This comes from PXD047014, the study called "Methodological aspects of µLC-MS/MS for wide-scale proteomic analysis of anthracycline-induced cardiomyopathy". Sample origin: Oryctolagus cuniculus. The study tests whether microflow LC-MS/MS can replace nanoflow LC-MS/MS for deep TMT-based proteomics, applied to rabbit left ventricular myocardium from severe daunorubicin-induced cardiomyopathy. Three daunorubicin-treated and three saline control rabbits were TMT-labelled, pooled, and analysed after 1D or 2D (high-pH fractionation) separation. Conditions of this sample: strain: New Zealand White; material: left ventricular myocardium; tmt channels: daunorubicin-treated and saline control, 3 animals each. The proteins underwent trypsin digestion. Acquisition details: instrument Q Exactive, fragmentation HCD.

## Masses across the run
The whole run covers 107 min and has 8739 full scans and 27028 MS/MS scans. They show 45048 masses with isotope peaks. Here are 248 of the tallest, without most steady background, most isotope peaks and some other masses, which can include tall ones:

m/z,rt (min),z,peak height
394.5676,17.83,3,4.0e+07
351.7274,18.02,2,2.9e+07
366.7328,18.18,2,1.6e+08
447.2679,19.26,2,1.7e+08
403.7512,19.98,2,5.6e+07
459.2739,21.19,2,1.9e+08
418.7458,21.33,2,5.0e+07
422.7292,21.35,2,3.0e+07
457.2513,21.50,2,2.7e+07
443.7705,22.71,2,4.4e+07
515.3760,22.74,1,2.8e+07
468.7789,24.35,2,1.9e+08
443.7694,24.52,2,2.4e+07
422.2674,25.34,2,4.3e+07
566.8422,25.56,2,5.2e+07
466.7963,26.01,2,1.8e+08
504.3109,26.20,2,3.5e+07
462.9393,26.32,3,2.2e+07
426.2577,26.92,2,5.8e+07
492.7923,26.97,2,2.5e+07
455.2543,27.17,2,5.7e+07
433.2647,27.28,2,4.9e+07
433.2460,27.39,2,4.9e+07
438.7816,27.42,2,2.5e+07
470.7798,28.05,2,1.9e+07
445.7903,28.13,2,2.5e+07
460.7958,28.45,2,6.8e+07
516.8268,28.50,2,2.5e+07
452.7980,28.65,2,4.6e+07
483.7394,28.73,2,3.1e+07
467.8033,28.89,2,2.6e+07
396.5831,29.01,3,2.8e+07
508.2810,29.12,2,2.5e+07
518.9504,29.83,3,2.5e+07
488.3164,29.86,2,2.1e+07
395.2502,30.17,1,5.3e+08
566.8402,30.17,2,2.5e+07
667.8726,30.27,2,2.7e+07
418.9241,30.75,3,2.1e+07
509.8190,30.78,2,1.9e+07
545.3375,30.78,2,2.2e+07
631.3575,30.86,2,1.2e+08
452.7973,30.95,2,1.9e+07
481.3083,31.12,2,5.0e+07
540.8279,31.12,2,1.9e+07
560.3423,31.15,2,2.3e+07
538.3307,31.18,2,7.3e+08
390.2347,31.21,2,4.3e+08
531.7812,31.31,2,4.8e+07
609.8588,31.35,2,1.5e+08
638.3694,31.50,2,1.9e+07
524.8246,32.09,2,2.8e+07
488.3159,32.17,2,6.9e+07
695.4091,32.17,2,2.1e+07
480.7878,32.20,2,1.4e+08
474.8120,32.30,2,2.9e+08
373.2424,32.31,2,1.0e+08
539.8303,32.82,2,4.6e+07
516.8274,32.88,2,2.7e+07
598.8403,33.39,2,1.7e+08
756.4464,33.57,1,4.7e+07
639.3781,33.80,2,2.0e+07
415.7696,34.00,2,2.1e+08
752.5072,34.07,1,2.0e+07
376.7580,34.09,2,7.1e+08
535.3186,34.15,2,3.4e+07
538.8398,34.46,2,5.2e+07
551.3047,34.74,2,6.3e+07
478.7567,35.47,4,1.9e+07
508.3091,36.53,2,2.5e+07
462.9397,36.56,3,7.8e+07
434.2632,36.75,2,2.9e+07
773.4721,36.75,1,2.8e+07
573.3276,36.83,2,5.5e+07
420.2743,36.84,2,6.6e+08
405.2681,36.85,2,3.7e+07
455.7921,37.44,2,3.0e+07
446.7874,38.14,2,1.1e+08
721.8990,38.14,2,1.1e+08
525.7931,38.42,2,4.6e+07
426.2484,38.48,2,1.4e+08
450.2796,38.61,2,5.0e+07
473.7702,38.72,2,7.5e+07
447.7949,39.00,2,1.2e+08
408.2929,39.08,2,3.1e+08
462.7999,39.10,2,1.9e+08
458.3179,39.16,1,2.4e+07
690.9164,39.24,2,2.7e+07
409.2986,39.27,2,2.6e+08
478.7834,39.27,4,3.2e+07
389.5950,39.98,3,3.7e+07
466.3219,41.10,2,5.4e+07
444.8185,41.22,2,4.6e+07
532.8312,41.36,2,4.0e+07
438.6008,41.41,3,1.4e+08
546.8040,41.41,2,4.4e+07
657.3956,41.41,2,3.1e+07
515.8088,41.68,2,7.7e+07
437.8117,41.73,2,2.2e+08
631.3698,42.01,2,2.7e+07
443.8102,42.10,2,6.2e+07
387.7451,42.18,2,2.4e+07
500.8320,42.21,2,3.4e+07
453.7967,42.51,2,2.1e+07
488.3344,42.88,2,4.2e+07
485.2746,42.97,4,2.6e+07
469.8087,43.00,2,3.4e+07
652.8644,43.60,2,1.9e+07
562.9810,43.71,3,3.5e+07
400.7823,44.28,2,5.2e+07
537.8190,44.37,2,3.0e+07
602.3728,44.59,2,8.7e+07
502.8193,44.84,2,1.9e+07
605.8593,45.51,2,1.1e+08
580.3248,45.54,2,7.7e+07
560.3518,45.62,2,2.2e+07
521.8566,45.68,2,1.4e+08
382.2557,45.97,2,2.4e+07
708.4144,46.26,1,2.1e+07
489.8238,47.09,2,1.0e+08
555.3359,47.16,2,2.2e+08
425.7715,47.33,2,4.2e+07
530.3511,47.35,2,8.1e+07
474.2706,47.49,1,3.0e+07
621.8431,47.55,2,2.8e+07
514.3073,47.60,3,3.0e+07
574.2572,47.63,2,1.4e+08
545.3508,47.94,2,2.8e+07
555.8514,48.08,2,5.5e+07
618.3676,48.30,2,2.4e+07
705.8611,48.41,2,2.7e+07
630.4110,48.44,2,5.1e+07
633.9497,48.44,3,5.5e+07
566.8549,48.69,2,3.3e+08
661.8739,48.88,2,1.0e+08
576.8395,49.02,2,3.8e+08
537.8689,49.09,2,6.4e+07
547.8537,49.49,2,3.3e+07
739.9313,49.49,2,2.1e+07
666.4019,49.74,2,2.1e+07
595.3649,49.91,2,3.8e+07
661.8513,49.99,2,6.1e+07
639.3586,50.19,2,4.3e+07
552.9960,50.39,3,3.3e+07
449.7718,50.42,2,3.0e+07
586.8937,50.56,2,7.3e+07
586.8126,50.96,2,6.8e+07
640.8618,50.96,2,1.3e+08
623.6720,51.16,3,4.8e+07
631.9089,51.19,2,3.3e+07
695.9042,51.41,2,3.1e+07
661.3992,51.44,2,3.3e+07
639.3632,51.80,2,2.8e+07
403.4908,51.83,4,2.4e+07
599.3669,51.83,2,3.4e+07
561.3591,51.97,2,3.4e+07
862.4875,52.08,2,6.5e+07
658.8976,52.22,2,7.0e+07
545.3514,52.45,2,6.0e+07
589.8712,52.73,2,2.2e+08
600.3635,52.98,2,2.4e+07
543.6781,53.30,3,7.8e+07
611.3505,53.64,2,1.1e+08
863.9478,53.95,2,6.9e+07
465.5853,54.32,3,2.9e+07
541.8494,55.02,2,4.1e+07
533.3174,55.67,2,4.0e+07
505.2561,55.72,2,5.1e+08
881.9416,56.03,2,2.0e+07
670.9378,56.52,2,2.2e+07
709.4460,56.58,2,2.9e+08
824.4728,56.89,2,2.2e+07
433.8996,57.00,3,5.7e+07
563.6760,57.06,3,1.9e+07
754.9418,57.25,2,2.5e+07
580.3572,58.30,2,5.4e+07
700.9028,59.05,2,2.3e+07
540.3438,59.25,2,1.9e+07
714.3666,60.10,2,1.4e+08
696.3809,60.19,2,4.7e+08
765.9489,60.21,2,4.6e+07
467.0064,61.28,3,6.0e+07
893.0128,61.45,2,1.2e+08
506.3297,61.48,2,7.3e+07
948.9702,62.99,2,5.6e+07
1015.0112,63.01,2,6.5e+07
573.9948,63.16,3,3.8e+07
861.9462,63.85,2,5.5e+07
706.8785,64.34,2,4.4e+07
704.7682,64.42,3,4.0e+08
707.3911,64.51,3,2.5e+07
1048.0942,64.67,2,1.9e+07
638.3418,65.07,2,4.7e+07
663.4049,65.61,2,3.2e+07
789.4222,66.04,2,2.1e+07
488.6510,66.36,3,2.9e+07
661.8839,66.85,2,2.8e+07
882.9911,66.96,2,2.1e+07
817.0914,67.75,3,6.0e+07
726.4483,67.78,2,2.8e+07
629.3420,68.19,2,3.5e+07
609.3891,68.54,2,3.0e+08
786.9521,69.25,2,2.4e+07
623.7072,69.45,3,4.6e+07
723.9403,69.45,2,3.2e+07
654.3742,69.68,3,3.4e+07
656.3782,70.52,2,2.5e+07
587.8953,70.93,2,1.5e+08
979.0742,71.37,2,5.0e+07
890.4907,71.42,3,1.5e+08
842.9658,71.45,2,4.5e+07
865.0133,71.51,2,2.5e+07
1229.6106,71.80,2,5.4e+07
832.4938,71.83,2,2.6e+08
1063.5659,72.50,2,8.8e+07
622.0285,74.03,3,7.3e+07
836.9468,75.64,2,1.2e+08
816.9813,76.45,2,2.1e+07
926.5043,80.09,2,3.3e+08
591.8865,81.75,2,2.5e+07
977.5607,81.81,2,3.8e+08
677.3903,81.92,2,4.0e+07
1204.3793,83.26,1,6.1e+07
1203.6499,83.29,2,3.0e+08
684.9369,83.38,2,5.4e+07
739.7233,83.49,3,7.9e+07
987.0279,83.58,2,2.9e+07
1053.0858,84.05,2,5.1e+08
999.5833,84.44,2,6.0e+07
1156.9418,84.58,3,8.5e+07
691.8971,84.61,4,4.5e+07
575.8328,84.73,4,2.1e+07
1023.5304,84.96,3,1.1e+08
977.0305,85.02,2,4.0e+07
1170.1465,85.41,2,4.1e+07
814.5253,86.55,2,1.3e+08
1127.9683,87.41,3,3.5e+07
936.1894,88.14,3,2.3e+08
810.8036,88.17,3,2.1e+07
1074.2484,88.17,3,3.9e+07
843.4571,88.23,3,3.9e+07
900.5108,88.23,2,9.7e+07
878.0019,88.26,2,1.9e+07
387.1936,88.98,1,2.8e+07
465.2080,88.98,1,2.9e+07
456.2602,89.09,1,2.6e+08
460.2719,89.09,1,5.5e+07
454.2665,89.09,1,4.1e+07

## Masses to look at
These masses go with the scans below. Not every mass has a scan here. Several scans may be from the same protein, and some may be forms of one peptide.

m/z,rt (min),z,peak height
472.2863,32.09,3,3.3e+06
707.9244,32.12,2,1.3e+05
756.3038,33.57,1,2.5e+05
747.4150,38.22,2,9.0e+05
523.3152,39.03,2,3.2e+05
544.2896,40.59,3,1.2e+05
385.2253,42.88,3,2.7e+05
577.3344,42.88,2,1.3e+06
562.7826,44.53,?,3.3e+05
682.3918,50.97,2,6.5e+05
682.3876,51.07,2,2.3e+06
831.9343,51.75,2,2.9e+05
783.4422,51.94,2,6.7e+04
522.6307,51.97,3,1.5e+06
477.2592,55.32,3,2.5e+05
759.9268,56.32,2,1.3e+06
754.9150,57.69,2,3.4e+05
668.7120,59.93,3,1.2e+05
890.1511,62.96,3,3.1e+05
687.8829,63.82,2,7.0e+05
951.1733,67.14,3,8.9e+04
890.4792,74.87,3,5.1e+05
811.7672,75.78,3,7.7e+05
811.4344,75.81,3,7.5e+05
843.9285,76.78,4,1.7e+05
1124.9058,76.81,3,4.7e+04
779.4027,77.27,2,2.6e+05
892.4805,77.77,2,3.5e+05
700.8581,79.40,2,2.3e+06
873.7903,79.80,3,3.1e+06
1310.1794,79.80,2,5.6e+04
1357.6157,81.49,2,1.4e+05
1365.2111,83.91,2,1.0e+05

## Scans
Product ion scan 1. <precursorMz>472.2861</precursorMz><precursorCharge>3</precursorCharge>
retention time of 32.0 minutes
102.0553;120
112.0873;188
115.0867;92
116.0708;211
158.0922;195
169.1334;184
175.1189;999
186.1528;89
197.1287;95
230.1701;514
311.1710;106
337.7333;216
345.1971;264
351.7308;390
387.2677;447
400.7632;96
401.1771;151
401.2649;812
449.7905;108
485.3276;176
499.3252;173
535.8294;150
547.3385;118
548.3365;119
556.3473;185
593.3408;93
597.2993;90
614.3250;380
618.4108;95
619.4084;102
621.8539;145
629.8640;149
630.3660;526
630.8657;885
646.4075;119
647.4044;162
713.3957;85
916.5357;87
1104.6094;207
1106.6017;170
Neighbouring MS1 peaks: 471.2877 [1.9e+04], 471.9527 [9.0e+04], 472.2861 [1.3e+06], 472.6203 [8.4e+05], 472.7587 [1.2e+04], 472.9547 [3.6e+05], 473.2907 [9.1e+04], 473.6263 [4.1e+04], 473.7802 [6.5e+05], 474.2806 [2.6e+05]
Peak assignments:
175.1189	y1
401.2649	b3^2+
230.1701	cleaved tag
351.7308	b2^2+
614.3250	y5
345.1971	b1
158.0922	y1-NH3
112.0873	R-NH3 immonium
556.3473	b6^2+
169.1334	int VP-CO
499.3252	b5^2+
401.1771	y3-NH3
535.8294	y7^2+
102.0553	E immonium
547.3385	b6-H2O^2+
449.7905	b4^2+
311.1710	int PVN
197.1287	int VP
597.2993	y5-NH3
713.3957	y6
Candidates:
- [TMT6plex]-DK[TMT6plex]VPVNER (0.99)
From: Haptoglobin (HP, P19007)

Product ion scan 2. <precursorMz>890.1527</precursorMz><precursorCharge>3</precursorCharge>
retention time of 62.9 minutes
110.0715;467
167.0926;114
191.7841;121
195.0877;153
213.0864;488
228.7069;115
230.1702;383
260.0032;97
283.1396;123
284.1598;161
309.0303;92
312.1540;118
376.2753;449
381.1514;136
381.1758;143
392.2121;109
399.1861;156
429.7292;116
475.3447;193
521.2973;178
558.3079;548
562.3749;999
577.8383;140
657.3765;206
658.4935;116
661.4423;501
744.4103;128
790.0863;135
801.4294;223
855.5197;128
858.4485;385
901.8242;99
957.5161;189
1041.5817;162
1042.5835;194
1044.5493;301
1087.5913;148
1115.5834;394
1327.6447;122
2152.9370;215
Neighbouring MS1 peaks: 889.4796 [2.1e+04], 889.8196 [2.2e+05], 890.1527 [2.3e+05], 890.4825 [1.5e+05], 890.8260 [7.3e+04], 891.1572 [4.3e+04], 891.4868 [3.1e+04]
Peak assignments:
562.3749	y3
558.3079	b4
661.4423	y4
213.0864	int PD
110.0715	H immonium
376.2753	y1
1115.5834	b11
858.4485	b8
230.1702	cleaved tag
1044.5493	b10
801.4294	b7
657.3765	b5
1042.5835	y8 isotope
475.3447	y2
957.5161	b9
521.2973	y8^2+
1041.5817	y8
399.1861	int PDVS
195.0877	int GH
1087.5913	a11
577.8383	y9^2+
381.1514	int GEGH
855.5197	y6
744.4103	b6
312.1540	int PDV
167.0926	int GH-CO
Candidates:
- [TMT6plex]-GGVDVSGGVSAPDVSLGEGHVSVK[TMT6plex] at M+1 (0.99)
From: AHNAK nucleoprotein (A0A5F9CJ13)

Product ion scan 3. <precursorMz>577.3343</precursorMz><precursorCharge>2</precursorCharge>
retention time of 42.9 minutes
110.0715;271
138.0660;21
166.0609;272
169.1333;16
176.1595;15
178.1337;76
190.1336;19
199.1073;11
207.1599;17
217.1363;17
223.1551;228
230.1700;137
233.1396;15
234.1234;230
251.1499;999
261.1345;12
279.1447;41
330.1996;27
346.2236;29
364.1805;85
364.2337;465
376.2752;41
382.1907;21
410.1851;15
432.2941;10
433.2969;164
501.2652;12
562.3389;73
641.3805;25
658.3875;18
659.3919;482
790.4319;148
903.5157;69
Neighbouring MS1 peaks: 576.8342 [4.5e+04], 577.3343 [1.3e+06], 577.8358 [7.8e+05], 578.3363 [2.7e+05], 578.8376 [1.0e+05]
Peak assignments:
251.1499	b2
659.3919	y4
364.2337	b3
110.0715	H immonium
223.1551	a2
433.2969	y2
790.4319	y5
230.1700	cleaved tag
562.3389	y3
903.5157	y6
376.2752	y1
346.2236	b3-H2O
330.1996	y4^2+
641.3805	y4-H2O
382.1907	int HLM
233.1396	b2-H2O
Candidates:
- LHLMPEGK[TMT6plex] (0.99)
From: Biphenyl hydrolase like (BPHL, A0A5F9DHE0)

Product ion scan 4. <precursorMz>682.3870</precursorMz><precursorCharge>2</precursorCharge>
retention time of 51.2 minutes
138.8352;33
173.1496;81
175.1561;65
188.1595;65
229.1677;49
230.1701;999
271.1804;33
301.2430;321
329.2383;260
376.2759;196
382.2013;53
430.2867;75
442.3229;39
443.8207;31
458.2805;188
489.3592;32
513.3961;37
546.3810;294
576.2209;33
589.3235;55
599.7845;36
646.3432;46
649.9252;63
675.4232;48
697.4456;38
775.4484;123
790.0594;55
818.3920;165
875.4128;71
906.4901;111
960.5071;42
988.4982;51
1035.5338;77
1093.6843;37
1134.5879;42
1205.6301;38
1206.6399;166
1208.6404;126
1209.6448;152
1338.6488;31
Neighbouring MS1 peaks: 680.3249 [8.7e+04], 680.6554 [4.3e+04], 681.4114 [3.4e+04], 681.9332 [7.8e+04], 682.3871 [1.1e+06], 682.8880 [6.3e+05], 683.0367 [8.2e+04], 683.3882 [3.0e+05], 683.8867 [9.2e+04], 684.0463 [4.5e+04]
Peak assignments:
230.1701	cleaved tag
301.2430	a1
546.3810	y3
329.2383	b1
376.2759	y1
458.2805	b2
818.3920	b6
775.4484	y6
906.4901	y7
1035.5338	y8
430.2867	a2
875.4128	b7
589.3235	b3
988.4982	b8
646.3432	b4
960.5071	a8
489.3592	y2
Candidates:
- [TMT6plex]-VEMGGDGLK[TMT6plex] (0.99)
From: AHNAK nucleoprotein (A0A5F9CJ13)

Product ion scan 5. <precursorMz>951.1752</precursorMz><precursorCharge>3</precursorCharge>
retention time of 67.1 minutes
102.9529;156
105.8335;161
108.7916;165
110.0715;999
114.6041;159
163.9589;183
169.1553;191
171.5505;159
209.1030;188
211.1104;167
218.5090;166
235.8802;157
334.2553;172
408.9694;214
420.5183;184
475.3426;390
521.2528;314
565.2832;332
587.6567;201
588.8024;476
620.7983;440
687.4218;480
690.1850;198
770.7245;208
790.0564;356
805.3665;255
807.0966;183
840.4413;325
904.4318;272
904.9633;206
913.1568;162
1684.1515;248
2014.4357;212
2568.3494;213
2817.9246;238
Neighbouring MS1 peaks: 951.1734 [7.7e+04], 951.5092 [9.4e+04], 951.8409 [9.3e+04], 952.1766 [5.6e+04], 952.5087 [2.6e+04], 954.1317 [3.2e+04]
Peak assignments:
110.0715	H immonium
687.4218	y4
620.7983	b11^2+
475.3426	y2
840.4413	b8-CH4SO
521.2528	b9^2+
904.4318	b8
805.3665	b7
Candidates:
- [TMT6plex]-M[Oxidation]EGGGAGVHAQLPSLEGGLSAPDVK[TMT6plex] (0.90)
From: AHNAK nucleoprotein (A0A5F9CJ13)

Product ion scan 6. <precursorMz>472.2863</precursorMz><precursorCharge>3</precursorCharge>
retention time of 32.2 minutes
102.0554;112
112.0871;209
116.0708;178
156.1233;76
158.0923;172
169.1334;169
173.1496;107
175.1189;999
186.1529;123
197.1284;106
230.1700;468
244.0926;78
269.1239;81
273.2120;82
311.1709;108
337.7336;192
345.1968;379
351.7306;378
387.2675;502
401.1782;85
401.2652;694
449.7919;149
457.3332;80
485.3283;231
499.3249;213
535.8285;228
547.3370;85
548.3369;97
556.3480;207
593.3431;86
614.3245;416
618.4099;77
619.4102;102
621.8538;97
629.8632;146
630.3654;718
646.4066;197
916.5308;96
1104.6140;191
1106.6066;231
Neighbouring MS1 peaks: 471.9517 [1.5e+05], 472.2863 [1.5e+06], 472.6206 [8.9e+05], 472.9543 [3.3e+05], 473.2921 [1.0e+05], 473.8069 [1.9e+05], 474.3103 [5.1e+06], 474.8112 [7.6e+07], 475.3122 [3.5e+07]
The same precursor as scan 1 and at about the same time. Recurring here: that scan's b2^2+, b3^2+, b4^2+, b5^2+, b6^2+, y1, y5 and y7^2+.
Peak assignments:
175.1189	y1
401.2652	b3^2+
230.1700	cleaved tag
614.3245	y5
345.1968	b1
351.7306	b2^2+
535.8285	y7^2+
499.3249	b5^2+
112.0871	R-NH3 immonium
556.3480	b6^2+
158.0923	y1-NH3
169.1334	int VP-CO
449.7919	b4^2+
102.0554	E immonium
311.1709	int PVN
197.1284	int VP
547.3370	b6-H2O^2+
401.1782	y3-NH3
457.3332	int K[TMT6plex]V
244.0926	int NE
Candidates:
- [TMT6plex]-DK[TMT6plex]VPVNER (0.99)
From: Haptoglobin (HP, P19007)

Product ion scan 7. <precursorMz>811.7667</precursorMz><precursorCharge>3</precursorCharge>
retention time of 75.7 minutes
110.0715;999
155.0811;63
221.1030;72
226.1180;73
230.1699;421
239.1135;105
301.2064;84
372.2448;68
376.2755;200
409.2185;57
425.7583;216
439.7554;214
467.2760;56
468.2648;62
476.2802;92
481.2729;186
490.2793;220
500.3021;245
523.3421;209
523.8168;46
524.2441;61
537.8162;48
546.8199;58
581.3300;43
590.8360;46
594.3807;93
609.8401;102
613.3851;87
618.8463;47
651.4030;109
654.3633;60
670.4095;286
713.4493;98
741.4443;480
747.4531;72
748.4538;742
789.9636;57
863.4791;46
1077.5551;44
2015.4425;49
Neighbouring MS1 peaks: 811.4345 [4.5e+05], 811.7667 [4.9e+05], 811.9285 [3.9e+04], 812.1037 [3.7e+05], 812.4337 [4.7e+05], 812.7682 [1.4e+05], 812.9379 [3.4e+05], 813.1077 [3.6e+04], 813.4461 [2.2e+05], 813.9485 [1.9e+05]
Peak assignments:
110.0715	H immonium
748.4538	y5
741.4443	b6
230.1699	cleaved tag
670.4095	b5
500.3021	b3
490.2793	b8^2+
439.7554	b7^2+
523.3421	y2
376.2755	y1
481.2729	b8-H2O^2+
651.4030	y4
239.1135	int HT
609.8401	b11-H2O^2+
713.4493	a6
594.3807	y3
613.3851	b4
301.2064	b1
226.1180	int PGA
221.1030	int HT-H2O
372.2448	b2
155.0811	int PG
654.3633	b12^2+
546.8199	b9^2+
537.8162	b9-H2O^2+
618.8463	b11^2+
863.4791	y6
581.3300	b10-H2O^2+
Candidates:
- [TMT6plex]-AAQIGAHTLSGAC[Methylthio]LDPGAFK[TMT6plex] at M+1 (0.99)
From: Electron transfer flavoprotein-ubiquinone oxidoreductase (ETFDH, U3KM78)

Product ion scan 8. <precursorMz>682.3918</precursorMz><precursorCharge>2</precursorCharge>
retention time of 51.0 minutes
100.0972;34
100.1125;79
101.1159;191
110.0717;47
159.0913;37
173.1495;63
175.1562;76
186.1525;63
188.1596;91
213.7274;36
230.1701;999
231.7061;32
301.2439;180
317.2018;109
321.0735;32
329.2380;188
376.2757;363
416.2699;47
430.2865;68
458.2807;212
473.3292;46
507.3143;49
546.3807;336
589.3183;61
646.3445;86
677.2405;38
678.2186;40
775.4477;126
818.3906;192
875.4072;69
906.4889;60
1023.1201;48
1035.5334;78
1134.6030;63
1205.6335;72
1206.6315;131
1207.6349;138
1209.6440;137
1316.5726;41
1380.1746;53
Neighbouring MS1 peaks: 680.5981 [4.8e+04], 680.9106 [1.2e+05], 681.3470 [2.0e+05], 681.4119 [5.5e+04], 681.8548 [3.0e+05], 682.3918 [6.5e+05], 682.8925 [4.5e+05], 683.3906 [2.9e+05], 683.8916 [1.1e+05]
The same precursor as scan 4 and at about the same time. Recurring here: scan 4's b4, b6, b7, y1, y3, y6, y7 and y8.
Peak assignments:
230.1701	cleaved tag
376.2757	y1
546.3807	y3
458.2807	b2
818.3906	b6
329.2380	b1
301.2439	a1
775.4477	y6
646.3445	b4
1035.5334	y8
875.4072	b7
430.2865	a2
589.3183	b3
906.4889	y7
Candidates:
- [TMT6plex]-VEMGGDGLK[TMT6plex] (0.90)
From: AHNAK nucleoprotein (A0A5F9CJ13)

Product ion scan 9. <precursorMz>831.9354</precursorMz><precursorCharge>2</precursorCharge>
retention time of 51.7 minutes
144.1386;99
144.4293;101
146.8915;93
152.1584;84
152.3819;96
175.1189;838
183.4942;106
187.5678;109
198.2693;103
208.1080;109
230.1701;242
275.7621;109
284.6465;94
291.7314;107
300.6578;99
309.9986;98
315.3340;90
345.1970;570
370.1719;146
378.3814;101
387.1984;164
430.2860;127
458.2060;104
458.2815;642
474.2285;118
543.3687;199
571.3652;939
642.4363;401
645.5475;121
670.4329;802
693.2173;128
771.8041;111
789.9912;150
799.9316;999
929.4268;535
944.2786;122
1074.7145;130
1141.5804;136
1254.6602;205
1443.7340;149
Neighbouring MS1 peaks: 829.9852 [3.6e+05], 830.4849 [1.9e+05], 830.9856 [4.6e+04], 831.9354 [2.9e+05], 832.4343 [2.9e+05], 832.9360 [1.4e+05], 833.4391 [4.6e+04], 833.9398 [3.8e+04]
Peak assignments:
799.9316	prec-CH4SO^2+
571.3652	b3
175.1189	y1
670.4329	b4
458.2815	b2
345.1970	b1
929.4268	y9-CH4SO
642.4363	a4
230.1701	cleaved tag
1254.6602	y12-CH4SO
543.3687	a3
387.1984	y3
370.1719	y3-NH3
1141.5804	y11-CH4SO
430.2860	a2
474.2285	y4
Candidates:
- [TMT6plex]-DLLVPM[Oxidation]SSTSPDR (0.85)
From: Alpha-1-B glycoprotein (A1BG, G1SYM4)

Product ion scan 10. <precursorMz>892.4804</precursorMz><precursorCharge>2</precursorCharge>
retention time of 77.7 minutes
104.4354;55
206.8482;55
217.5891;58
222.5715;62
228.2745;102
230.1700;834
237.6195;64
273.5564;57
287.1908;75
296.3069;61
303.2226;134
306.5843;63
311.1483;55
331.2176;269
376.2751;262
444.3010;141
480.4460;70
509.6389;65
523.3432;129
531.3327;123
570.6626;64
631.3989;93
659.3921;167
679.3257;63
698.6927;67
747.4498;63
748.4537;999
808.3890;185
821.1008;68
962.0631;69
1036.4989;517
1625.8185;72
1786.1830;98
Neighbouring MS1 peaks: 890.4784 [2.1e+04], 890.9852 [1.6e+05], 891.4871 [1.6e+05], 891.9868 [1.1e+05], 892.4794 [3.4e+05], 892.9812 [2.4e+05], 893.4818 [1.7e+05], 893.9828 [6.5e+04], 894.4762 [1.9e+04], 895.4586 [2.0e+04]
Peak assignments:
748.4537	y5
230.1700	cleaved tag
1036.4989	b8
331.2176	b1
376.2751	y1
808.3890	b6
659.3921	b5
444.3010	b2
303.2226	a1
523.3432	y2
531.3327	b3
631.3989	a5
Candidates:
- [TMT6plex]-TLSGAC[Methylthio]LDPGAFK[TMT6plex] (0.99)
From: Electron transfer flavoprotein-ubiquinone oxidoreductase (ETFDH, U3KM78)

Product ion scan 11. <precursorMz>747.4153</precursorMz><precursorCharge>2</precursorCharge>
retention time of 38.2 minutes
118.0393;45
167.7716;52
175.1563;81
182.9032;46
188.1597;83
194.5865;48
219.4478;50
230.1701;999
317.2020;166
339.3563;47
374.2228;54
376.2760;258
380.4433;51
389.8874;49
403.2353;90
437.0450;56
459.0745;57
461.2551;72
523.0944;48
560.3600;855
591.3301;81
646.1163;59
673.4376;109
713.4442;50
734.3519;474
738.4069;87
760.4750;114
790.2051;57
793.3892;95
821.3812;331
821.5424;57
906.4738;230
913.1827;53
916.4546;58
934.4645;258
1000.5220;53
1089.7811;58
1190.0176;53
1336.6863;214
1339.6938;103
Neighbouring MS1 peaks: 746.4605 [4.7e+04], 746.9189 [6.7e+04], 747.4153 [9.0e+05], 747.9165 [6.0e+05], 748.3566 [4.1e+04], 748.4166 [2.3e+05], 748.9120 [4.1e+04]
Peak assignments:
230.1701	cleaved tag
560.3600	y3
734.3519	b6
821.3812	b7
934.4645	b8
376.2760	y1
906.4738	a8
317.2020	b1
760.4750	y5
673.4376	y4
793.3892	a7
738.4069	prec-H2O^2+
461.2551	b3
916.4546	b8-H2O
374.2228	b2
Candidates:
- [TMT6plex]-SGSGTDSLPSK[TMT6plex] (0.99)
From: Cytochrome c oxidase assembly homolog COX15 (COX15, U3KN72)

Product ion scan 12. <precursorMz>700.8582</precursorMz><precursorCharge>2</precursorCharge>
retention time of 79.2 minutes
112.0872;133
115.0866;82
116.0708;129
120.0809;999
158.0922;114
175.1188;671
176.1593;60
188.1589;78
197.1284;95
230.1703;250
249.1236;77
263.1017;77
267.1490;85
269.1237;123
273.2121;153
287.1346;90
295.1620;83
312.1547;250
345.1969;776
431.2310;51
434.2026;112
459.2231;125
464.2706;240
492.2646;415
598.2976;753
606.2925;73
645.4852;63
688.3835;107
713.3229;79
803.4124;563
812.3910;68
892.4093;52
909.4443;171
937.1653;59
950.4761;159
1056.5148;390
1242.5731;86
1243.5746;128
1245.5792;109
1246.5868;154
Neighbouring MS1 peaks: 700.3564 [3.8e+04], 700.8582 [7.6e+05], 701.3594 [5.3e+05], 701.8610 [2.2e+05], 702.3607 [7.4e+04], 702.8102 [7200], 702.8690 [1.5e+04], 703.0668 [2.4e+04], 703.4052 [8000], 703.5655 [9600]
Peak assignments:
120.0809	F immonium
345.1969	b1
598.2976	y4
175.1188	y1
803.4124	b5
492.2646	b2
1056.5148	y8
312.1547	int PVD
230.1703	cleaved tag
464.2706	a2
909.4443	y7
950.4761	b6
112.0872	R-NH3 immonium
459.2231	int FPVD
158.0922	y1-NH3
434.2026	y3-NH3
688.3835	b4
197.1284	int PV
287.1346	y2-NH3
713.3229	y5
263.1017	int DF
606.2925	int PVDFF
812.3910	y6
Candidates:
- [TMT6plex]-DFPVDFFER (0.99)
From: Biphenyl hydrolase like (BPHL, A0A5F9DHE0)

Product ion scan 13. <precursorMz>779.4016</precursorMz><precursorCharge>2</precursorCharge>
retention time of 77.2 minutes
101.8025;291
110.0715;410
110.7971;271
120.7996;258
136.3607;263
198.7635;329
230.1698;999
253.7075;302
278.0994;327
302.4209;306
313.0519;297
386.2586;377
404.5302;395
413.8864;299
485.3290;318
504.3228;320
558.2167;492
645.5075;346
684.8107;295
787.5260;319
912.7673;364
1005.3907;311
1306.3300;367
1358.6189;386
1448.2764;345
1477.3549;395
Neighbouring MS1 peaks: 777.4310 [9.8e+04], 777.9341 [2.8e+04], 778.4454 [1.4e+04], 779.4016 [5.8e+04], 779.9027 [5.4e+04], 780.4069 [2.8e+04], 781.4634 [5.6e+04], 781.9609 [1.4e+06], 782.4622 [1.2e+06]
Peak assignments:
230.1698	cleaved tag
558.2167	y4
386.2586	b2
485.3290	b3
Candidates:
- [TMT6plex]-VGVLTVSDSC[Methylthio]FR (0.90)
From: Gephyrin (GPHN, A0A5F9D9E8)

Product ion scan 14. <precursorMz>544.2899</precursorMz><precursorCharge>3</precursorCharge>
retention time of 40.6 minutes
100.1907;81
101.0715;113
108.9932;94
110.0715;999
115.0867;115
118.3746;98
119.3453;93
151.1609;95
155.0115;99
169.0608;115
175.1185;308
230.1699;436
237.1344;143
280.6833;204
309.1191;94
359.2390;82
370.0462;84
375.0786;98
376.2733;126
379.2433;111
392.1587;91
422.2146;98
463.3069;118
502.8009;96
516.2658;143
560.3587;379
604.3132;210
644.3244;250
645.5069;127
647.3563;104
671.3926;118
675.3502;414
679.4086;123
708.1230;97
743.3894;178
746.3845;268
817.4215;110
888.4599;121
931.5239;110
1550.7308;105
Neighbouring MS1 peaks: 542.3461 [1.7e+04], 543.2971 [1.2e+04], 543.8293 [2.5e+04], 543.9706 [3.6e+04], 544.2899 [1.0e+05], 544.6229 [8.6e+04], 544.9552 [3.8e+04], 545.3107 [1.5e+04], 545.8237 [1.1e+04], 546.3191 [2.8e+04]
Peak assignments:
110.0715	H immonium
230.1699	cleaved tag
675.3502	b5
175.1185	y1
746.3845	b6
644.3244	y5
604.3132	b4
743.3894	y6
516.2658	y4
888.4599	b8
101.0715	Q immonium
817.4215	b7
647.3563	a5
422.2146	int VQGH
Candidates:
- [TMT6plex]-STEGAAAAVQGHFR (0.99)
From: Versican core protein (VCAN, G1SHX8)

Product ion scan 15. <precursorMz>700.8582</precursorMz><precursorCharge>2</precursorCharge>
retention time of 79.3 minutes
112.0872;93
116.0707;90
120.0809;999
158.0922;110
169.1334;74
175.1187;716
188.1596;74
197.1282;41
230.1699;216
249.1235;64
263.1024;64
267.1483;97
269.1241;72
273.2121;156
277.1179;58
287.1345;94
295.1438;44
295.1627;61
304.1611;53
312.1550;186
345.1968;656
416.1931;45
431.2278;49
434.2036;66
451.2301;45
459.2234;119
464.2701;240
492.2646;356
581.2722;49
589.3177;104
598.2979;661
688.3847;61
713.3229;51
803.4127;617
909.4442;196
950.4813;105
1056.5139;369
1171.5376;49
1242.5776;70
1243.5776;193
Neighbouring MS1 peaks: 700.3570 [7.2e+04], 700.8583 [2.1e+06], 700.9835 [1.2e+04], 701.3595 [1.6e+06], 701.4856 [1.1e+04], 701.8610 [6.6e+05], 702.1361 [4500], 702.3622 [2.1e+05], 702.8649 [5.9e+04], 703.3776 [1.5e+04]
Same precursor as scan 12 and at about the same time. Recurring here: that scan's b4, b5, b6, y1, y4, y5, y7 and y8.
Peak assignments:
120.0809	F immonium
175.1187	y1
598.2979	y4
345.1968	b1
803.4127	b5
1056.5139	y8
492.2646	b2
464.2701	a2
230.1699	cleaved tag
909.4442	y7
312.1550	int PVD
459.2234	int FPVD
158.0922	y1-NH3
950.4813	b6
589.3177	b3
267.1483	int FF-CO
287.1345	y2-NH3
112.0872	R-NH3 immonium
169.1334	int PV-CO
434.2036	y3-NH3
263.1024	int DF
249.1235	int FE-CO
688.3847	b4
277.1179	int FE
304.1611	y2
713.3229	y5
581.2722	y4-NH3
451.2301	y3
295.1438	int FF
197.1282	int PV
Candidates:
- [TMT6plex]-DFPVDFFER (0.99)
From: Biphenyl hydrolase like (BPHL, A0A5F9DHE0)

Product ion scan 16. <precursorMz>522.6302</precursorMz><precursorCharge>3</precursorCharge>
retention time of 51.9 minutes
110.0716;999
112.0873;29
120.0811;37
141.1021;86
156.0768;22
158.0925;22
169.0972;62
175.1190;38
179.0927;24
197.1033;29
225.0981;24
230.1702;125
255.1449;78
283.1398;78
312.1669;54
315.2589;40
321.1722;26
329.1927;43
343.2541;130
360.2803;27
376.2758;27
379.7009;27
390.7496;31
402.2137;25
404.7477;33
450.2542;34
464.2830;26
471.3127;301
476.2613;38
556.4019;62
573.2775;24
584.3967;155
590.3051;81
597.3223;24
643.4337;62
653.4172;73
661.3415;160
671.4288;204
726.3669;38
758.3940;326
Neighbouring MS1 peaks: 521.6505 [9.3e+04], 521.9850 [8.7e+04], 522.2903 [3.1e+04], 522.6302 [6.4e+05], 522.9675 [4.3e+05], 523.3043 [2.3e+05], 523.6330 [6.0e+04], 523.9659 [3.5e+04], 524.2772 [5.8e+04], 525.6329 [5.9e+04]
Peak assignments:
110.0716	H immonium
758.3940	y7
471.3127	b2
671.4288	b4
661.3415	y6
584.3967	b3
343.2541	b1
230.1702	cleaved tag
141.1021	int PA-CO
590.3051	y5
255.1449	y2-NH3
283.1398	int PAN
653.4172	b4-H2O
643.4337	a4
169.0972	int PA
556.4019	a3
312.1669	y3-NH3
329.1927	y3
315.2589	a1
476.2613	y4
175.1190	y1
120.0811	F immonium
404.7477	b5^2+
197.1033	int SH-CO
112.0873	R-NH3 immonium
379.7009	y7^2+
225.0981	int SH
573.2775	y5-NH3
158.0925	y1-NH3
Candidates:
- [TMT6plex]-LQLSHPANFGPR (0.99)
From: Small ribosomal subunit protein mS25 (MRPS25, G1SS51)

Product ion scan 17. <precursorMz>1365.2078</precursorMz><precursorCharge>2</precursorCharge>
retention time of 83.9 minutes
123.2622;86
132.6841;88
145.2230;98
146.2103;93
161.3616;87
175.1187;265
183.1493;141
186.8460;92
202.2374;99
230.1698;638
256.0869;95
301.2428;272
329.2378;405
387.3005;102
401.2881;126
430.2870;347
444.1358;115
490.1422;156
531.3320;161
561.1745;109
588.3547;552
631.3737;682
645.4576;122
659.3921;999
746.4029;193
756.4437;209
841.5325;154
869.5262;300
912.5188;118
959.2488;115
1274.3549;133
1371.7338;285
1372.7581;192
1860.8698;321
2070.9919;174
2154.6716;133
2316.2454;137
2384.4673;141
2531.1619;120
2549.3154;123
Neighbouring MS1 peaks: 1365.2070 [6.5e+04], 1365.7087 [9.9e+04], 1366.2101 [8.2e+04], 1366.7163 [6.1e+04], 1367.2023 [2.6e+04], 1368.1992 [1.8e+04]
Peak assignments:
659.3921	b5
631.3737	y5
230.1698	cleaved tag
588.3547	b4
329.2378	b1
430.2870	b2
1860.8698	y17
869.5262	b7
1371.7338	y12
301.2428	a1
175.1187	y1
756.4437	b6
746.4029	y6
531.3320	b3
490.1422	int PC[Methylthio]GAD
841.5325	a7
401.2881	y3
561.1745	int PC[Methylthio]GADA
Candidates:
- [TMT6plex]-VTTGAPIPC[Methylthio]GADAVVQVEDTELIR (0.99)
From: Gephyrin (GPHN, A0A5F9D9E8)

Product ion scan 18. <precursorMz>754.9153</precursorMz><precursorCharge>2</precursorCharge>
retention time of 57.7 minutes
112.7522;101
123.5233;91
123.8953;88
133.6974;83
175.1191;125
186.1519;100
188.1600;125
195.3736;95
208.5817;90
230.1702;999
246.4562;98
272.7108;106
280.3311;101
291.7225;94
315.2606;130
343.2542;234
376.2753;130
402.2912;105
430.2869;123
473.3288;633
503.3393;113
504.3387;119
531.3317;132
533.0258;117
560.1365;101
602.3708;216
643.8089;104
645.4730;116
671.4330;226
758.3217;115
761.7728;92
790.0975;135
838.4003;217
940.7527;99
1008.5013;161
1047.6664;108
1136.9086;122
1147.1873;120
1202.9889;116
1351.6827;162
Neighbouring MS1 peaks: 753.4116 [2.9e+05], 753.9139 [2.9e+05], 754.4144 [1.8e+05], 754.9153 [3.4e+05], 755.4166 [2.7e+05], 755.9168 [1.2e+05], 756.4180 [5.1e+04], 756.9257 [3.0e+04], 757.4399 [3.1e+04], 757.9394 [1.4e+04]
Peak assignments:
230.1702	cleaved tag
473.3288	y2
343.2542	b1
671.4330	y4
838.4003	b6
602.3708	b4
531.3317	b3
315.2606	a1
376.2753	y1
430.2869	b2
503.3393	a3
402.2912	a2
Candidates:
- [TMT6plex]-LSTASC[Methylthio]PTPK[TMT6plex] (0.99)
From: Gephyrin (GPHN, A0A5F9D9E8)

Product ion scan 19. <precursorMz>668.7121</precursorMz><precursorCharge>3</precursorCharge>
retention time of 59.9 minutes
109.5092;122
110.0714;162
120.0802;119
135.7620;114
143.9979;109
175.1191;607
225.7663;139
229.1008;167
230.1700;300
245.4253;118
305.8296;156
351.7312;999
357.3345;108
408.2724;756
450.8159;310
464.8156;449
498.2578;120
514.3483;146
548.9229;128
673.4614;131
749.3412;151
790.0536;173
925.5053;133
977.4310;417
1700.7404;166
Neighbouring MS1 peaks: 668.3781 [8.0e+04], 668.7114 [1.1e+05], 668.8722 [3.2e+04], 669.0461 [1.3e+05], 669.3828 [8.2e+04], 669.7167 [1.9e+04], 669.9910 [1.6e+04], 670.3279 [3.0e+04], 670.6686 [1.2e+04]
Peak assignments:
351.7312	b2^2+
408.2724	b3^2+
175.1191	y1
464.8156	b4^2+
977.4310	y9
230.1700	cleaved tag
229.1008	int PM
749.3412	y7
514.3483	b5^2+
Candidates:
- [TMT6plex]-K[TMT6plex]DLLVPMSSTSPDR (0.90)
From: Alpha-1-B glycoprotein (A1BG, G1SYM4)

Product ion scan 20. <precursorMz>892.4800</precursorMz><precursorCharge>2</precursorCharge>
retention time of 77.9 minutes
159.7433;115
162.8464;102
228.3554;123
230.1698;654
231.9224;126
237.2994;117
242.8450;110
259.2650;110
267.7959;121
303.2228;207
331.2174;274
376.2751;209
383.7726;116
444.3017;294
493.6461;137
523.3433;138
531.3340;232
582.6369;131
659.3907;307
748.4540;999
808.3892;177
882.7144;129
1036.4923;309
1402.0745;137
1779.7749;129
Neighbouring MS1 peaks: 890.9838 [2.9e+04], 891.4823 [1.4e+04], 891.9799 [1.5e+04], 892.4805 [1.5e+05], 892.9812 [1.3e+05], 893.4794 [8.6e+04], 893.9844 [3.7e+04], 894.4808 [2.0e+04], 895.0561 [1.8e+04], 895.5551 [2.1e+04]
The same precursor as scan 10 and at about the same time. Recurring here: that scan's b2, b3, b5, b6, b8, y1, y2 and y5.
Peak assignments:
748.4540	y5
230.1698	cleaved tag
1036.4923	b8
659.3907	b5
444.3017	b2
331.2174	b1
531.3340	b3
376.2751	y1
303.2228	a1
808.3892	b6
523.3433	y2
Candidates:
- [TMT6plex]-TLSGAC[Methylthio]LDPGAFK[TMT6plex] (0.99)
From: Electron transfer flavoprotein-ubiquinone oxidoreductase (ETFDH, U3KM78)

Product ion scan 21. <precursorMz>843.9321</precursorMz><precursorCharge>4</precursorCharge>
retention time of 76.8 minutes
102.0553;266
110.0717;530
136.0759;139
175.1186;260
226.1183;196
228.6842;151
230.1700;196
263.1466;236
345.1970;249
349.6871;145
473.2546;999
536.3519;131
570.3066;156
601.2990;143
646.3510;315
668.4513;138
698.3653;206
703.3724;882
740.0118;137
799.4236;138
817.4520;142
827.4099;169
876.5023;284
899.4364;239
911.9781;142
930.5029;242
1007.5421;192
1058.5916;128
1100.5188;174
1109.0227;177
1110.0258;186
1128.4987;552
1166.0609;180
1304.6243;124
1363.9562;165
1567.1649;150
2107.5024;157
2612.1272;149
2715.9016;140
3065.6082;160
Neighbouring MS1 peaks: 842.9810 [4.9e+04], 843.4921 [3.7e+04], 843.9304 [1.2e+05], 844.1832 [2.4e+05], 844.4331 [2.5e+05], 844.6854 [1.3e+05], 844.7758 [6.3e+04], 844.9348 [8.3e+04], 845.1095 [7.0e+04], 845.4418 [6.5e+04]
Peak assignments:
473.2546	b2
703.3724	y7
1128.4987	b8
110.0717	H immonium
646.3510	y6
102.0553	E immonium
175.1186	y1
345.1970	b1
930.5029	y9
698.3653	b4
230.1700	cleaved tag
226.1183	int QP
1109.0227	b18^2+
1100.5188	b18-NH3^2+
827.4099	b5
570.3066	b3
136.0759	Y immonium
799.4236	y8-NH3
Candidates:
- [TMT6plex]-DQPQEEGDVGPAVHHVYELINLGPSSISR (0.90)
From: Integrin subunit alpha 5 (ITGA5, G1T5A2)

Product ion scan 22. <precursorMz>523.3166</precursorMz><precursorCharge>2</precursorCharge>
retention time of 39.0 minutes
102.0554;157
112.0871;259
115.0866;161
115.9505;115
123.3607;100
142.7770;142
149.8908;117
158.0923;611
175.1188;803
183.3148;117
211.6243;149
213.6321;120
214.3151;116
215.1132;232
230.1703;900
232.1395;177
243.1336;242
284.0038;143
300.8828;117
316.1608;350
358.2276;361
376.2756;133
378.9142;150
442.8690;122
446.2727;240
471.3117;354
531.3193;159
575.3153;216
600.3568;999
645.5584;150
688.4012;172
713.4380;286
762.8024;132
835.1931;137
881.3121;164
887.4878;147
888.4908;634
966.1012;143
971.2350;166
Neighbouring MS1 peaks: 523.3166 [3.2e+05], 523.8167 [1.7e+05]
Peak assignments:
600.3568	b3
230.1703	cleaved tag
175.1188	y1
158.0923	y1-NH3
358.2276	b1
471.3117	b2
316.1608	y3-NH3
713.4380	b4
112.0871	R-NH3 immonium
243.1336	int LE
446.2727	y4
215.1132	y2-NH3
575.3153	y5
232.1395	y2
688.4012	y6
102.0554	E immonium
Candidates:
- [TMT6plex]-QLEITGR (0.99)
From: Syntaxin-2 (STX2, A0A5F9D6R4)

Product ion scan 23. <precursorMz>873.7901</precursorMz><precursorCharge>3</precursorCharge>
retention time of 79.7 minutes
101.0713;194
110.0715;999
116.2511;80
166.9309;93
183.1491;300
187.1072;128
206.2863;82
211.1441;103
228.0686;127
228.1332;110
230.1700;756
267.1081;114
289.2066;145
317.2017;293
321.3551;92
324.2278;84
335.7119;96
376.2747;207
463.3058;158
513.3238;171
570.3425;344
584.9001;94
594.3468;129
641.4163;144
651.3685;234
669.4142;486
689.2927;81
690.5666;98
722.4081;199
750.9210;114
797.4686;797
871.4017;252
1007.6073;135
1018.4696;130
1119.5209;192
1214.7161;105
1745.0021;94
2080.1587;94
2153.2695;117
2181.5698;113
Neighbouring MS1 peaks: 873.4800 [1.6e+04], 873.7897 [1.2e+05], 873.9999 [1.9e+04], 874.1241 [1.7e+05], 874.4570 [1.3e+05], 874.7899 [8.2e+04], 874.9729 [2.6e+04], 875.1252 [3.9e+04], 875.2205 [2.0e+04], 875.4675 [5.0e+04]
Peak assignments:
110.0715	H immonium
797.4686	b6
230.1700	cleaved tag
669.4142	b5
570.3425	b4
183.1491	int PI-CO
317.2017	b1
871.4017	y6
651.3685	y4
376.2747	y1
722.4081	y5
101.0713	Q immonium
1119.5209	y8
513.3238	b3
463.3058	y2
289.2066	a1
641.4163	a5
1007.6073	b8
1018.4696	y7
594.3468	y3
267.1081	int EH
750.9210	b12^2+
228.1332	int VQ
211.1441	int PI
324.2278	int PIL
Candidates:
- [TMT6plex]-SPVGVQPILNEHTFC[Methylthio]AGMSK[TMT6plex] (0.99)
From: a variant or close relative of Haptoglobin (HP, P19007)

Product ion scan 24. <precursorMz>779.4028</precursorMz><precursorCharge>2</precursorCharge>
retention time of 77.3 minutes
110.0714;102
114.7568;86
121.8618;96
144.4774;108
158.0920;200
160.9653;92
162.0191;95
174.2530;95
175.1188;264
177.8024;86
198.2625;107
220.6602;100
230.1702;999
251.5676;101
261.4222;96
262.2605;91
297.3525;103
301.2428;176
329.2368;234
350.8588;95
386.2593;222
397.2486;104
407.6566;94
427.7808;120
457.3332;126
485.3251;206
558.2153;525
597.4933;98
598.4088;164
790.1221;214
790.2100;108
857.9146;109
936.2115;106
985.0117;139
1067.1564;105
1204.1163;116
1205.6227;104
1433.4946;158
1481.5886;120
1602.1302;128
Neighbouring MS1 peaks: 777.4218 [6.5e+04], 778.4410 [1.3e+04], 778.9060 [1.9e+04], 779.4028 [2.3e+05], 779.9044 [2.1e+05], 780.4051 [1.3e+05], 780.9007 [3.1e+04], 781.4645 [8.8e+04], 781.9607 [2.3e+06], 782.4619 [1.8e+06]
The same precursor as scan 13 and at about the same time. The peaks in common include that scan's b2, b3 and y4.
Peak assignments:
230.1702	cleaved tag
558.2153	y4
175.1188	y1
329.2368	b1
386.2593	b2
485.3251	b3
158.0920	y1-NH3
301.2428	a1
598.4088	b4
457.3332	a3
Candidates:
- [TMT6plex]-VGVLTVSDSC[Methylthio]FR (0.99)
From: Gephyrin (GPHN, A0A5F9D9E8)

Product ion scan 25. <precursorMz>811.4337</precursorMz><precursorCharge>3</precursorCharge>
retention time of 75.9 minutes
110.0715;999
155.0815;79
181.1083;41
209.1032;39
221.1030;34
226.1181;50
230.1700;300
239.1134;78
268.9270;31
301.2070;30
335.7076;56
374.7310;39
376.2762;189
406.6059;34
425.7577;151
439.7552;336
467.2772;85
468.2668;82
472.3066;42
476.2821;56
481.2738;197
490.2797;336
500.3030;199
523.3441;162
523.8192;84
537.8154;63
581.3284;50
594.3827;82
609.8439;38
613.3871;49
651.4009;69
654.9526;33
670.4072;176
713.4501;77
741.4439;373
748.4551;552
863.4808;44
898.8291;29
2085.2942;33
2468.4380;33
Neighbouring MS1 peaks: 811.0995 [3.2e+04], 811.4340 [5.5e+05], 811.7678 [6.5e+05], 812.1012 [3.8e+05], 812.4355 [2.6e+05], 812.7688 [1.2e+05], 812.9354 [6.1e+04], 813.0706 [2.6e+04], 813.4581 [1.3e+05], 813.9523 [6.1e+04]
Relative to scan 10, the neutral mass is about 648.33 Da heavier. Shared peaks include scan 10's y1, y2 and y5.
Peak assignments:
110.0715	H immonium
748.4551	y5
741.4439	b6
490.2797	b8^2+
439.7552	b7^2+
230.1700	cleaved tag
500.3030	b3
481.2738	b8-H2O^2+
376.2762	y1
670.4072	b5
523.3441	y2
594.3827	y3
155.0815	int PG
239.1134	int HT
713.4501	a6
651.4009	y4
537.8154	b9-H2O^2+
226.1181	int PGA
581.3284	b10-H2O^2+
613.3871	b4
863.4808	y6
472.3066	a3
181.1083	int AH-CO
209.1032	int AH
374.7310	y5^2+
609.8439	b11-H2O^2+
221.1030	int HT-H2O
301.2070	b1
Candidates:
- [TMT6plex]-AAQIGAHTLSGAC[Methylthio]LDPGAFK[TMT6plex] (0.99)
From: Electron transfer flavoprotein-ubiquinone oxidoreductase (ETFDH, U3KM78)

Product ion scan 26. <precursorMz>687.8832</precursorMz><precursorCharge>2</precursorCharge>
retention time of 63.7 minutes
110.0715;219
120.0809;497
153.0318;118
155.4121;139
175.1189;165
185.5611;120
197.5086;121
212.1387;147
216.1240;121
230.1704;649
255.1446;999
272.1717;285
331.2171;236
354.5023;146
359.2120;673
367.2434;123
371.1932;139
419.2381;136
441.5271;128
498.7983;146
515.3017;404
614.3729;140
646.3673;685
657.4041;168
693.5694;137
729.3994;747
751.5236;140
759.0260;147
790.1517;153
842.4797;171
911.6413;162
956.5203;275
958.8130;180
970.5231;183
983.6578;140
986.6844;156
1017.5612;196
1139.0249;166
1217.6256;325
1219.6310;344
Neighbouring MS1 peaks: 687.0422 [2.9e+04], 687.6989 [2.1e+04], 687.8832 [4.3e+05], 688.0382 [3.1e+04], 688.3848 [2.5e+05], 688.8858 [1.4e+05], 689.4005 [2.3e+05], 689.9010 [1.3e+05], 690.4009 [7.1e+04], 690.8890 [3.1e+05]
Peak assignments:
255.1446	y2-NH3
729.3994	b5
646.3673	y5
359.2120	b1
230.1704	cleaved tag
120.0809	F immonium
515.3017	b3
272.1717	y2
956.5203	b7
331.2171	a1
842.4797	b6
175.1189	y1
614.3729	b4
371.1932	int VGVD
419.2381	y3
Candidates:
- [TMT6plex]-EVGVDINFPR (0.99)
From: AHNAK nucleoprotein (A0A5F9CJ13)

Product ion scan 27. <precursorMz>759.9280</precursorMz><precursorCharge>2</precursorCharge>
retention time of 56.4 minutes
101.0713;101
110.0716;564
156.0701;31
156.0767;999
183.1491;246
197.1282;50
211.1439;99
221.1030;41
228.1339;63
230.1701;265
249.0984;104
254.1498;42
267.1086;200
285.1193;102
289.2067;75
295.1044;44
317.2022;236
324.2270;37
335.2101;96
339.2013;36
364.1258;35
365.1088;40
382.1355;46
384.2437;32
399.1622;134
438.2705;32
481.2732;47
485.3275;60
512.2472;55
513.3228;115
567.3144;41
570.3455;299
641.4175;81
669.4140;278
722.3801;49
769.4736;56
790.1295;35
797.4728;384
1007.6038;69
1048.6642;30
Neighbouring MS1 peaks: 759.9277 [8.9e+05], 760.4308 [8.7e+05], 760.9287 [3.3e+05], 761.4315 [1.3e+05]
Relative to scan 23, this peptide measures about 1100.51 Da lighter. The peaks in common include scan 23's b1, b3, b4, b5, b6 and b8.
Peak assignments:
156.0767	y1
110.0716	H immonium
797.4728	b6
570.3455	b4
669.4140	b5
230.1701	cleaved tag
183.1491	int PI-CO
317.2022	b1
267.1086	y2-H2O
399.1622	y3
513.3228	b3
285.1193	y2
101.0713	Q immonium
211.1439	int PI
641.4175	a5
289.2067	a1
1007.6038	b8
228.1339	int VQ
485.3275	a3
769.4736	a6
512.2472	y4
197.1282	int PV
722.3801	y6
481.2732	int PVGVQ
382.1355	y3-NH3
254.1498	int PVG
567.3144	int PILNE
324.2270	int PIL
339.2013	int QPI
438.2705	int VQPI
Candidates:
- [TMT6plex]-SPVGVQPILNEH (0.99)
From: a variant or close relative of Haptoglobin (HP, P19007)

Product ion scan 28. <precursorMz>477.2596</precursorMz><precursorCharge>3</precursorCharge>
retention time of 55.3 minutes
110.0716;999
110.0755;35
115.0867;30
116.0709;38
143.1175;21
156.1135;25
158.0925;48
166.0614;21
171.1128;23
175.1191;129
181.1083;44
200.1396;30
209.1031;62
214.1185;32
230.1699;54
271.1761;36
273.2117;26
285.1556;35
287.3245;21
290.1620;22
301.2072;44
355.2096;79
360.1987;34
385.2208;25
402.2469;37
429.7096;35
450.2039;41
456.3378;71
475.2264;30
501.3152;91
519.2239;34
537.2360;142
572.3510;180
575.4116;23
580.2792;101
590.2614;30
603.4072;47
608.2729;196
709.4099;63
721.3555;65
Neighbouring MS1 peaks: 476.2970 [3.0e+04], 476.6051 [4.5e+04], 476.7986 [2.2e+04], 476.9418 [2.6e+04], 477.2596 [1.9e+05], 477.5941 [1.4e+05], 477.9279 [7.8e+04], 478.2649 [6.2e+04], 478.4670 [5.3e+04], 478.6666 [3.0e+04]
Peak assignments:
110.0716	H immonium
608.2729	b4
572.3510	y5
537.2360	b3
175.1191	y1
580.2792	a4
501.3152	y4
355.2096	y6^2+
721.3555	b5
709.4099	y6
209.1031	int HA
230.1699	cleaved tag
158.0925	y1-NH3
181.1083	int HA-CO
301.2072	b1
450.2039	b2
402.2469	y3
271.1761	y2-NH3
429.7096	b6^2+
285.1556	int AVN
519.2239	b3-H2O
214.1185	int VN
590.2614	b4-H2O
273.2117	a1
385.2208	y3-NH3
171.1128	int AV
143.1175	int AV-CO
Candidates:
- [TMT6plex]-AC[Methylthio]SAIHAVNLR (0.99)
From: FLII actin remodeling protein (FLII, A0A5F9DEW2)

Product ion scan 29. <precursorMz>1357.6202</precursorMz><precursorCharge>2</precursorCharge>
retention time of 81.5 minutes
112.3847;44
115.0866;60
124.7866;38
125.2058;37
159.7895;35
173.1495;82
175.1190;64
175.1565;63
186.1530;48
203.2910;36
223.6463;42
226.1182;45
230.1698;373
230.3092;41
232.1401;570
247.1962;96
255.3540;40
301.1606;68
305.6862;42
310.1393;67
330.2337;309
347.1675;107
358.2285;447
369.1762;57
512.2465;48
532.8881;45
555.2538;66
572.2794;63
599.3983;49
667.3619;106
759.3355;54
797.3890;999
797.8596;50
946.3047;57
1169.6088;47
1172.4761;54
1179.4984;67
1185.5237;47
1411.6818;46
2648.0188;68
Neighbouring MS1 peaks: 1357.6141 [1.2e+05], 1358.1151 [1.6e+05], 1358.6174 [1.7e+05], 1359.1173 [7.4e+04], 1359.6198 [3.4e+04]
Peak assignments:
797.3890	y7
232.1401	y2
358.2285	b1
230.1698	cleaved tag
330.2337	a1
347.1675	y3
667.3619	b4
310.1393	int PPD
555.2538	y5-NH3
175.1190	y1
572.2794	y5
1185.5237	y10
226.1182	int PQ
Candidates:
- [TMT6plex]-QPPDSGPMC[Methylthio]DLLWSDPQPQN[Deamidated]GR (0.90)
From: Serine/threonine-protein phosphatase (PPP5C, G1TMD8)

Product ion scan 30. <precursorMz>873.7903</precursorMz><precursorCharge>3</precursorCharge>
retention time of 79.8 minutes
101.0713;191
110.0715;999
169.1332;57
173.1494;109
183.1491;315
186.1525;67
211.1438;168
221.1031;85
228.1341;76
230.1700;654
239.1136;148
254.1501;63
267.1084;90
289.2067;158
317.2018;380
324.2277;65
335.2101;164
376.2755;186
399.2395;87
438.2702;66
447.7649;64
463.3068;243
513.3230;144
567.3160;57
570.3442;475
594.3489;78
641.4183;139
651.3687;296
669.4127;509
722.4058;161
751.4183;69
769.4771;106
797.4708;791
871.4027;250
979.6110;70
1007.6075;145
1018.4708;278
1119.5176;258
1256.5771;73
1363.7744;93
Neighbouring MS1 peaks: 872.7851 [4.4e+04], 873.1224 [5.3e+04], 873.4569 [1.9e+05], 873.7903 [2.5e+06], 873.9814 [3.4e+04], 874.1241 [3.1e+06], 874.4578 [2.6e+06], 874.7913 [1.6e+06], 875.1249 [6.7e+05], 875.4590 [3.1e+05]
The same precursor as scan 23 and at about the same time. Recurring here: scan 23's y1, y2, y3, y4, y5, y6, y7 and y8.
Peak assignments:
110.0715	H immonium
797.4708	b6
230.1700	cleaved tag
669.4127	b5
570.3442	b4
317.2018	b1
183.1491	int PI-CO
651.3687	y4
1018.4708	y7
1119.5176	y8
871.4027	y6
463.3068	y2
101.0713	Q immonium
376.2755	y1
211.1438	int PI
722.4058	y5
289.2067	a1
239.1136	int HT
1007.6075	b8
513.3230	b3
641.4183	a5
769.4771	a6
1363.7744	b11
267.1084	int EH
221.1031	int HT-H2O
594.3489	y3
228.1341	int VQ
1256.5771	y9
979.6110	a8
438.2702	int VQPI
324.2277	int PIL
254.1501	int PVG
567.3160	int PILNE
Candidates:
- [TMT6plex]-SPVGVQPILNEHTFC[Methylthio]AGMSK[TMT6plex] (0.99)
From: a variant or close relative of Haptoglobin (HP, P19007)

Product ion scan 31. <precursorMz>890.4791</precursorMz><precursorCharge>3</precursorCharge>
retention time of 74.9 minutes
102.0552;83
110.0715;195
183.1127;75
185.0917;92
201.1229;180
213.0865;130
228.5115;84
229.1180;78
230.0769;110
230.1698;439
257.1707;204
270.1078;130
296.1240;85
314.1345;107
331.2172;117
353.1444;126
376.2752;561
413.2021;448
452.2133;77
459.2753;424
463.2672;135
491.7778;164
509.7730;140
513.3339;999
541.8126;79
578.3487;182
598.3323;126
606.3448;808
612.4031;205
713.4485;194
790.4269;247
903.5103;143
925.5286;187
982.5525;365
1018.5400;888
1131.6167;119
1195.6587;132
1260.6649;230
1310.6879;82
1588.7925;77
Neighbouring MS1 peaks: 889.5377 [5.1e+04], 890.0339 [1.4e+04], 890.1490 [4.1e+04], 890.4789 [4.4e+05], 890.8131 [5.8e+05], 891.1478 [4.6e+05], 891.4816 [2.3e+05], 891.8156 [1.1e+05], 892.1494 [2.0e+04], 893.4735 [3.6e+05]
Peak assignments:
513.3339	y2
1018.5400	b7
606.3448	b3
376.2752	y1
413.2021	int PSLD
230.1698	cleaved tag
459.2753	b2
982.5525	y7
790.4269	b5
1260.6649	b9
612.4031	y3
257.1707	y2^2+
110.0715	H immonium
713.4485	y4
925.5286	y6
578.3487	a3
201.1229	int SL
491.7778	y7^2+
903.5103	b6
463.2672	y6^2+
1195.6587	y10
270.1078	int GPD
213.0865	int PD
598.3323	y10^2+
1131.6167	b8
331.2172	b1
230.0769	int DGG
314.1345	int PDT
185.0917	int PS
296.1240	int PDT-H2O
102.0552	E immonium
1310.6879	y11
229.1180	int LD
1588.7925	b13
183.1127	int SL-H2O
Candidates:
- [TMT6plex]-TQFPSLDIEVDGGVGPDTVHK[TMT6plex] (0.99)
From: Ribulose-phosphate 3-epimerase (RPE, A0A5F9D479)

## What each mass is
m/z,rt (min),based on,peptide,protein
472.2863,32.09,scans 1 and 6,[TMT6plex]-DK[TMT6plex]VPVNER,HP
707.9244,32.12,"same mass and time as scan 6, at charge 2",[TMT6plex]-DK[TMT6plex]VPVNER,HP
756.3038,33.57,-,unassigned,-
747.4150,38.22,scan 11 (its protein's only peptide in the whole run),[TMT6plex]-SGSGTDSLPSK[TMT6plex],COX15 (rests on one peptide)
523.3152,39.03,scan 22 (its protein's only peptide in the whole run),[TMT6plex]-QLEITGR,STX2 (rests on one peptide)
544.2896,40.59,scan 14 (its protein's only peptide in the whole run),[TMT6plex]-STEGAAAAVQGHFR,VCAN (rests on one peptide)
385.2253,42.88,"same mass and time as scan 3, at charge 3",LHLMPEGK[TMT6plex],BPHL
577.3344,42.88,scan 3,LHLMPEGK[TMT6plex],BPHL
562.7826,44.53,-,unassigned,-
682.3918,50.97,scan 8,[TMT6plex]-VEMGGDGLK[TMT6plex],AHNAK nucleoprotein (A0A5F9CJ13)
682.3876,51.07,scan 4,[TMT6plex]-VEMGGDGLK[TMT6plex],AHNAK nucleoprotein (A0A5F9CJ13)
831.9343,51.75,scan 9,[TMT6plex]-DLLVPM[Oxidation]SSTSPDR,A1BG
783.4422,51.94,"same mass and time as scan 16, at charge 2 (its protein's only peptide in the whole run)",[TMT6plex]-LQLSHPANFGPR,MRPS25 (rests on one peptide)
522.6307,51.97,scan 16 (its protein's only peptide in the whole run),[TMT6plex]-LQLSHPANFGPR,MRPS25 (rests on one peptide)
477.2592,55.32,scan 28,[TMT6plex]-AC[Methylthio]SAIHAVNLR,FLII
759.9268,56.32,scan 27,[TMT6plex]-SPVGVQPILNEH,a variant or close relative of HP
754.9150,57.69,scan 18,[TMT6plex]-LSTASC[Methylthio]PTPK[TMT6plex],GPHN
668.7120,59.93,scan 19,[TMT6plex]-K[TMT6plex]DLLVPMSSTSPDR,A1BG
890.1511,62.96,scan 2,[TMT6plex]-GGVDVSGGVSAPDVSLGEGHVSVK[TMT6plex] at M+1,AHNAK nucleoprotein (A0A5F9CJ13)
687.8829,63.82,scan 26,[TMT6plex]-EVGVDINFPR,AHNAK nucleoprotein (A0A5F9CJ13)
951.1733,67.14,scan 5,[TMT6plex]-M[Oxidation]EGGGAGVHAQLPSLEGGLSAPDVK[TMT6plex],AHNAK nucleoprotein (A0A5F9CJ13)
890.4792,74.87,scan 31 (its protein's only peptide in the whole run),[TMT6plex]-TQFPSLDIEVDGGVGPDTVHK[TMT6plex],RPE (rests on one peptide)
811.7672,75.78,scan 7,[TMT6plex]-AAQIGAHTLSGAC[Methylthio]LDPGAFK[TMT6plex] at M+1,ETFDH
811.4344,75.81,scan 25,[TMT6plex]-AAQIGAHTLSGAC[Methylthio]LDPGAFK[TMT6plex],ETFDH
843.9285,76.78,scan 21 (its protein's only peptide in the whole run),[TMT6plex]-DQPQEEGDVGPAVHHVYELINLGPSSISR,ITGA5 (rests on one peptide)
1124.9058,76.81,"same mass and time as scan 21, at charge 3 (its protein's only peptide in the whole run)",[TMT6plex]-DQPQEEGDVGPAVHHVYELINLGPSSISR,ITGA5 (rests on one peptide)
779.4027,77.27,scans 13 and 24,[TMT6plex]-VGVLTVSDSC[Methylthio]FR,GPHN
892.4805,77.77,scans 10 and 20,[TMT6plex]-TLSGAC[Methylthio]LDPGAFK[TMT6plex],ETFDH
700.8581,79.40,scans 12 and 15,[TMT6plex]-DFPVDFFER,BPHL
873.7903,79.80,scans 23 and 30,[TMT6plex]-SPVGVQPILNEHTFC[Methylthio]AGMSK[TMT6plex],a variant or close relative of HP
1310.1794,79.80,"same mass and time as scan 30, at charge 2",[TMT6plex]-SPVGVQPILNEHTFC[Methylthio]AGMSK[TMT6plex],a variant or close relative of HP
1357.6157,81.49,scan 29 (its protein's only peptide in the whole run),[TMT6plex]-QPPDSGPMC[Methylthio]DLLWSDPQPQN[Deamidated]GR,PPP5C (rests on one peptide)
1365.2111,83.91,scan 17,[TMT6plex]-VTTGAPIPC[Methylthio]GADAVVQVEDTELIR,GPHN

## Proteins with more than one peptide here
- Scans 1, 6, 23, 27 and 30: 3 peptides of Haptoglobin (HP, P19007) or of its close relatives.
- Scans 2, 4, 5, 8 and 26: 4 peptides of AHNAK nucleoprotein (A0A5F9CJ13). These scans cover residues 545-569, 635-643, 818-841 and 925-934 of its 1128 residues.
- Scans 3, 12 and 15: 2 peptides of Biphenyl hydrolase like (BPHL, A0A5F9DHE0). These scans cover residues 142-150 and 298-305 of its 325 residues.
- Scans 7, 10, 20 and 25: 2 peptides of Electron transfer flavoprotein-ubiquinone oxidoreductase (ETFDH, U3KM78). These scans cover residues 106-125 of its 617 residues.
- Scans 9 and 19: 2 peptides of Alpha-1-B glycoprotein (A1BG, G1SYM4). These scans cover residues 266-279 of its 518 residues.
- Scans 13, 17, 18 and 24: 3 peptides of Gephyrin (GPHN, A0A5F9D9E8). These scans cover residues 17-28, 260-269 and 425-448 of its 750 residues.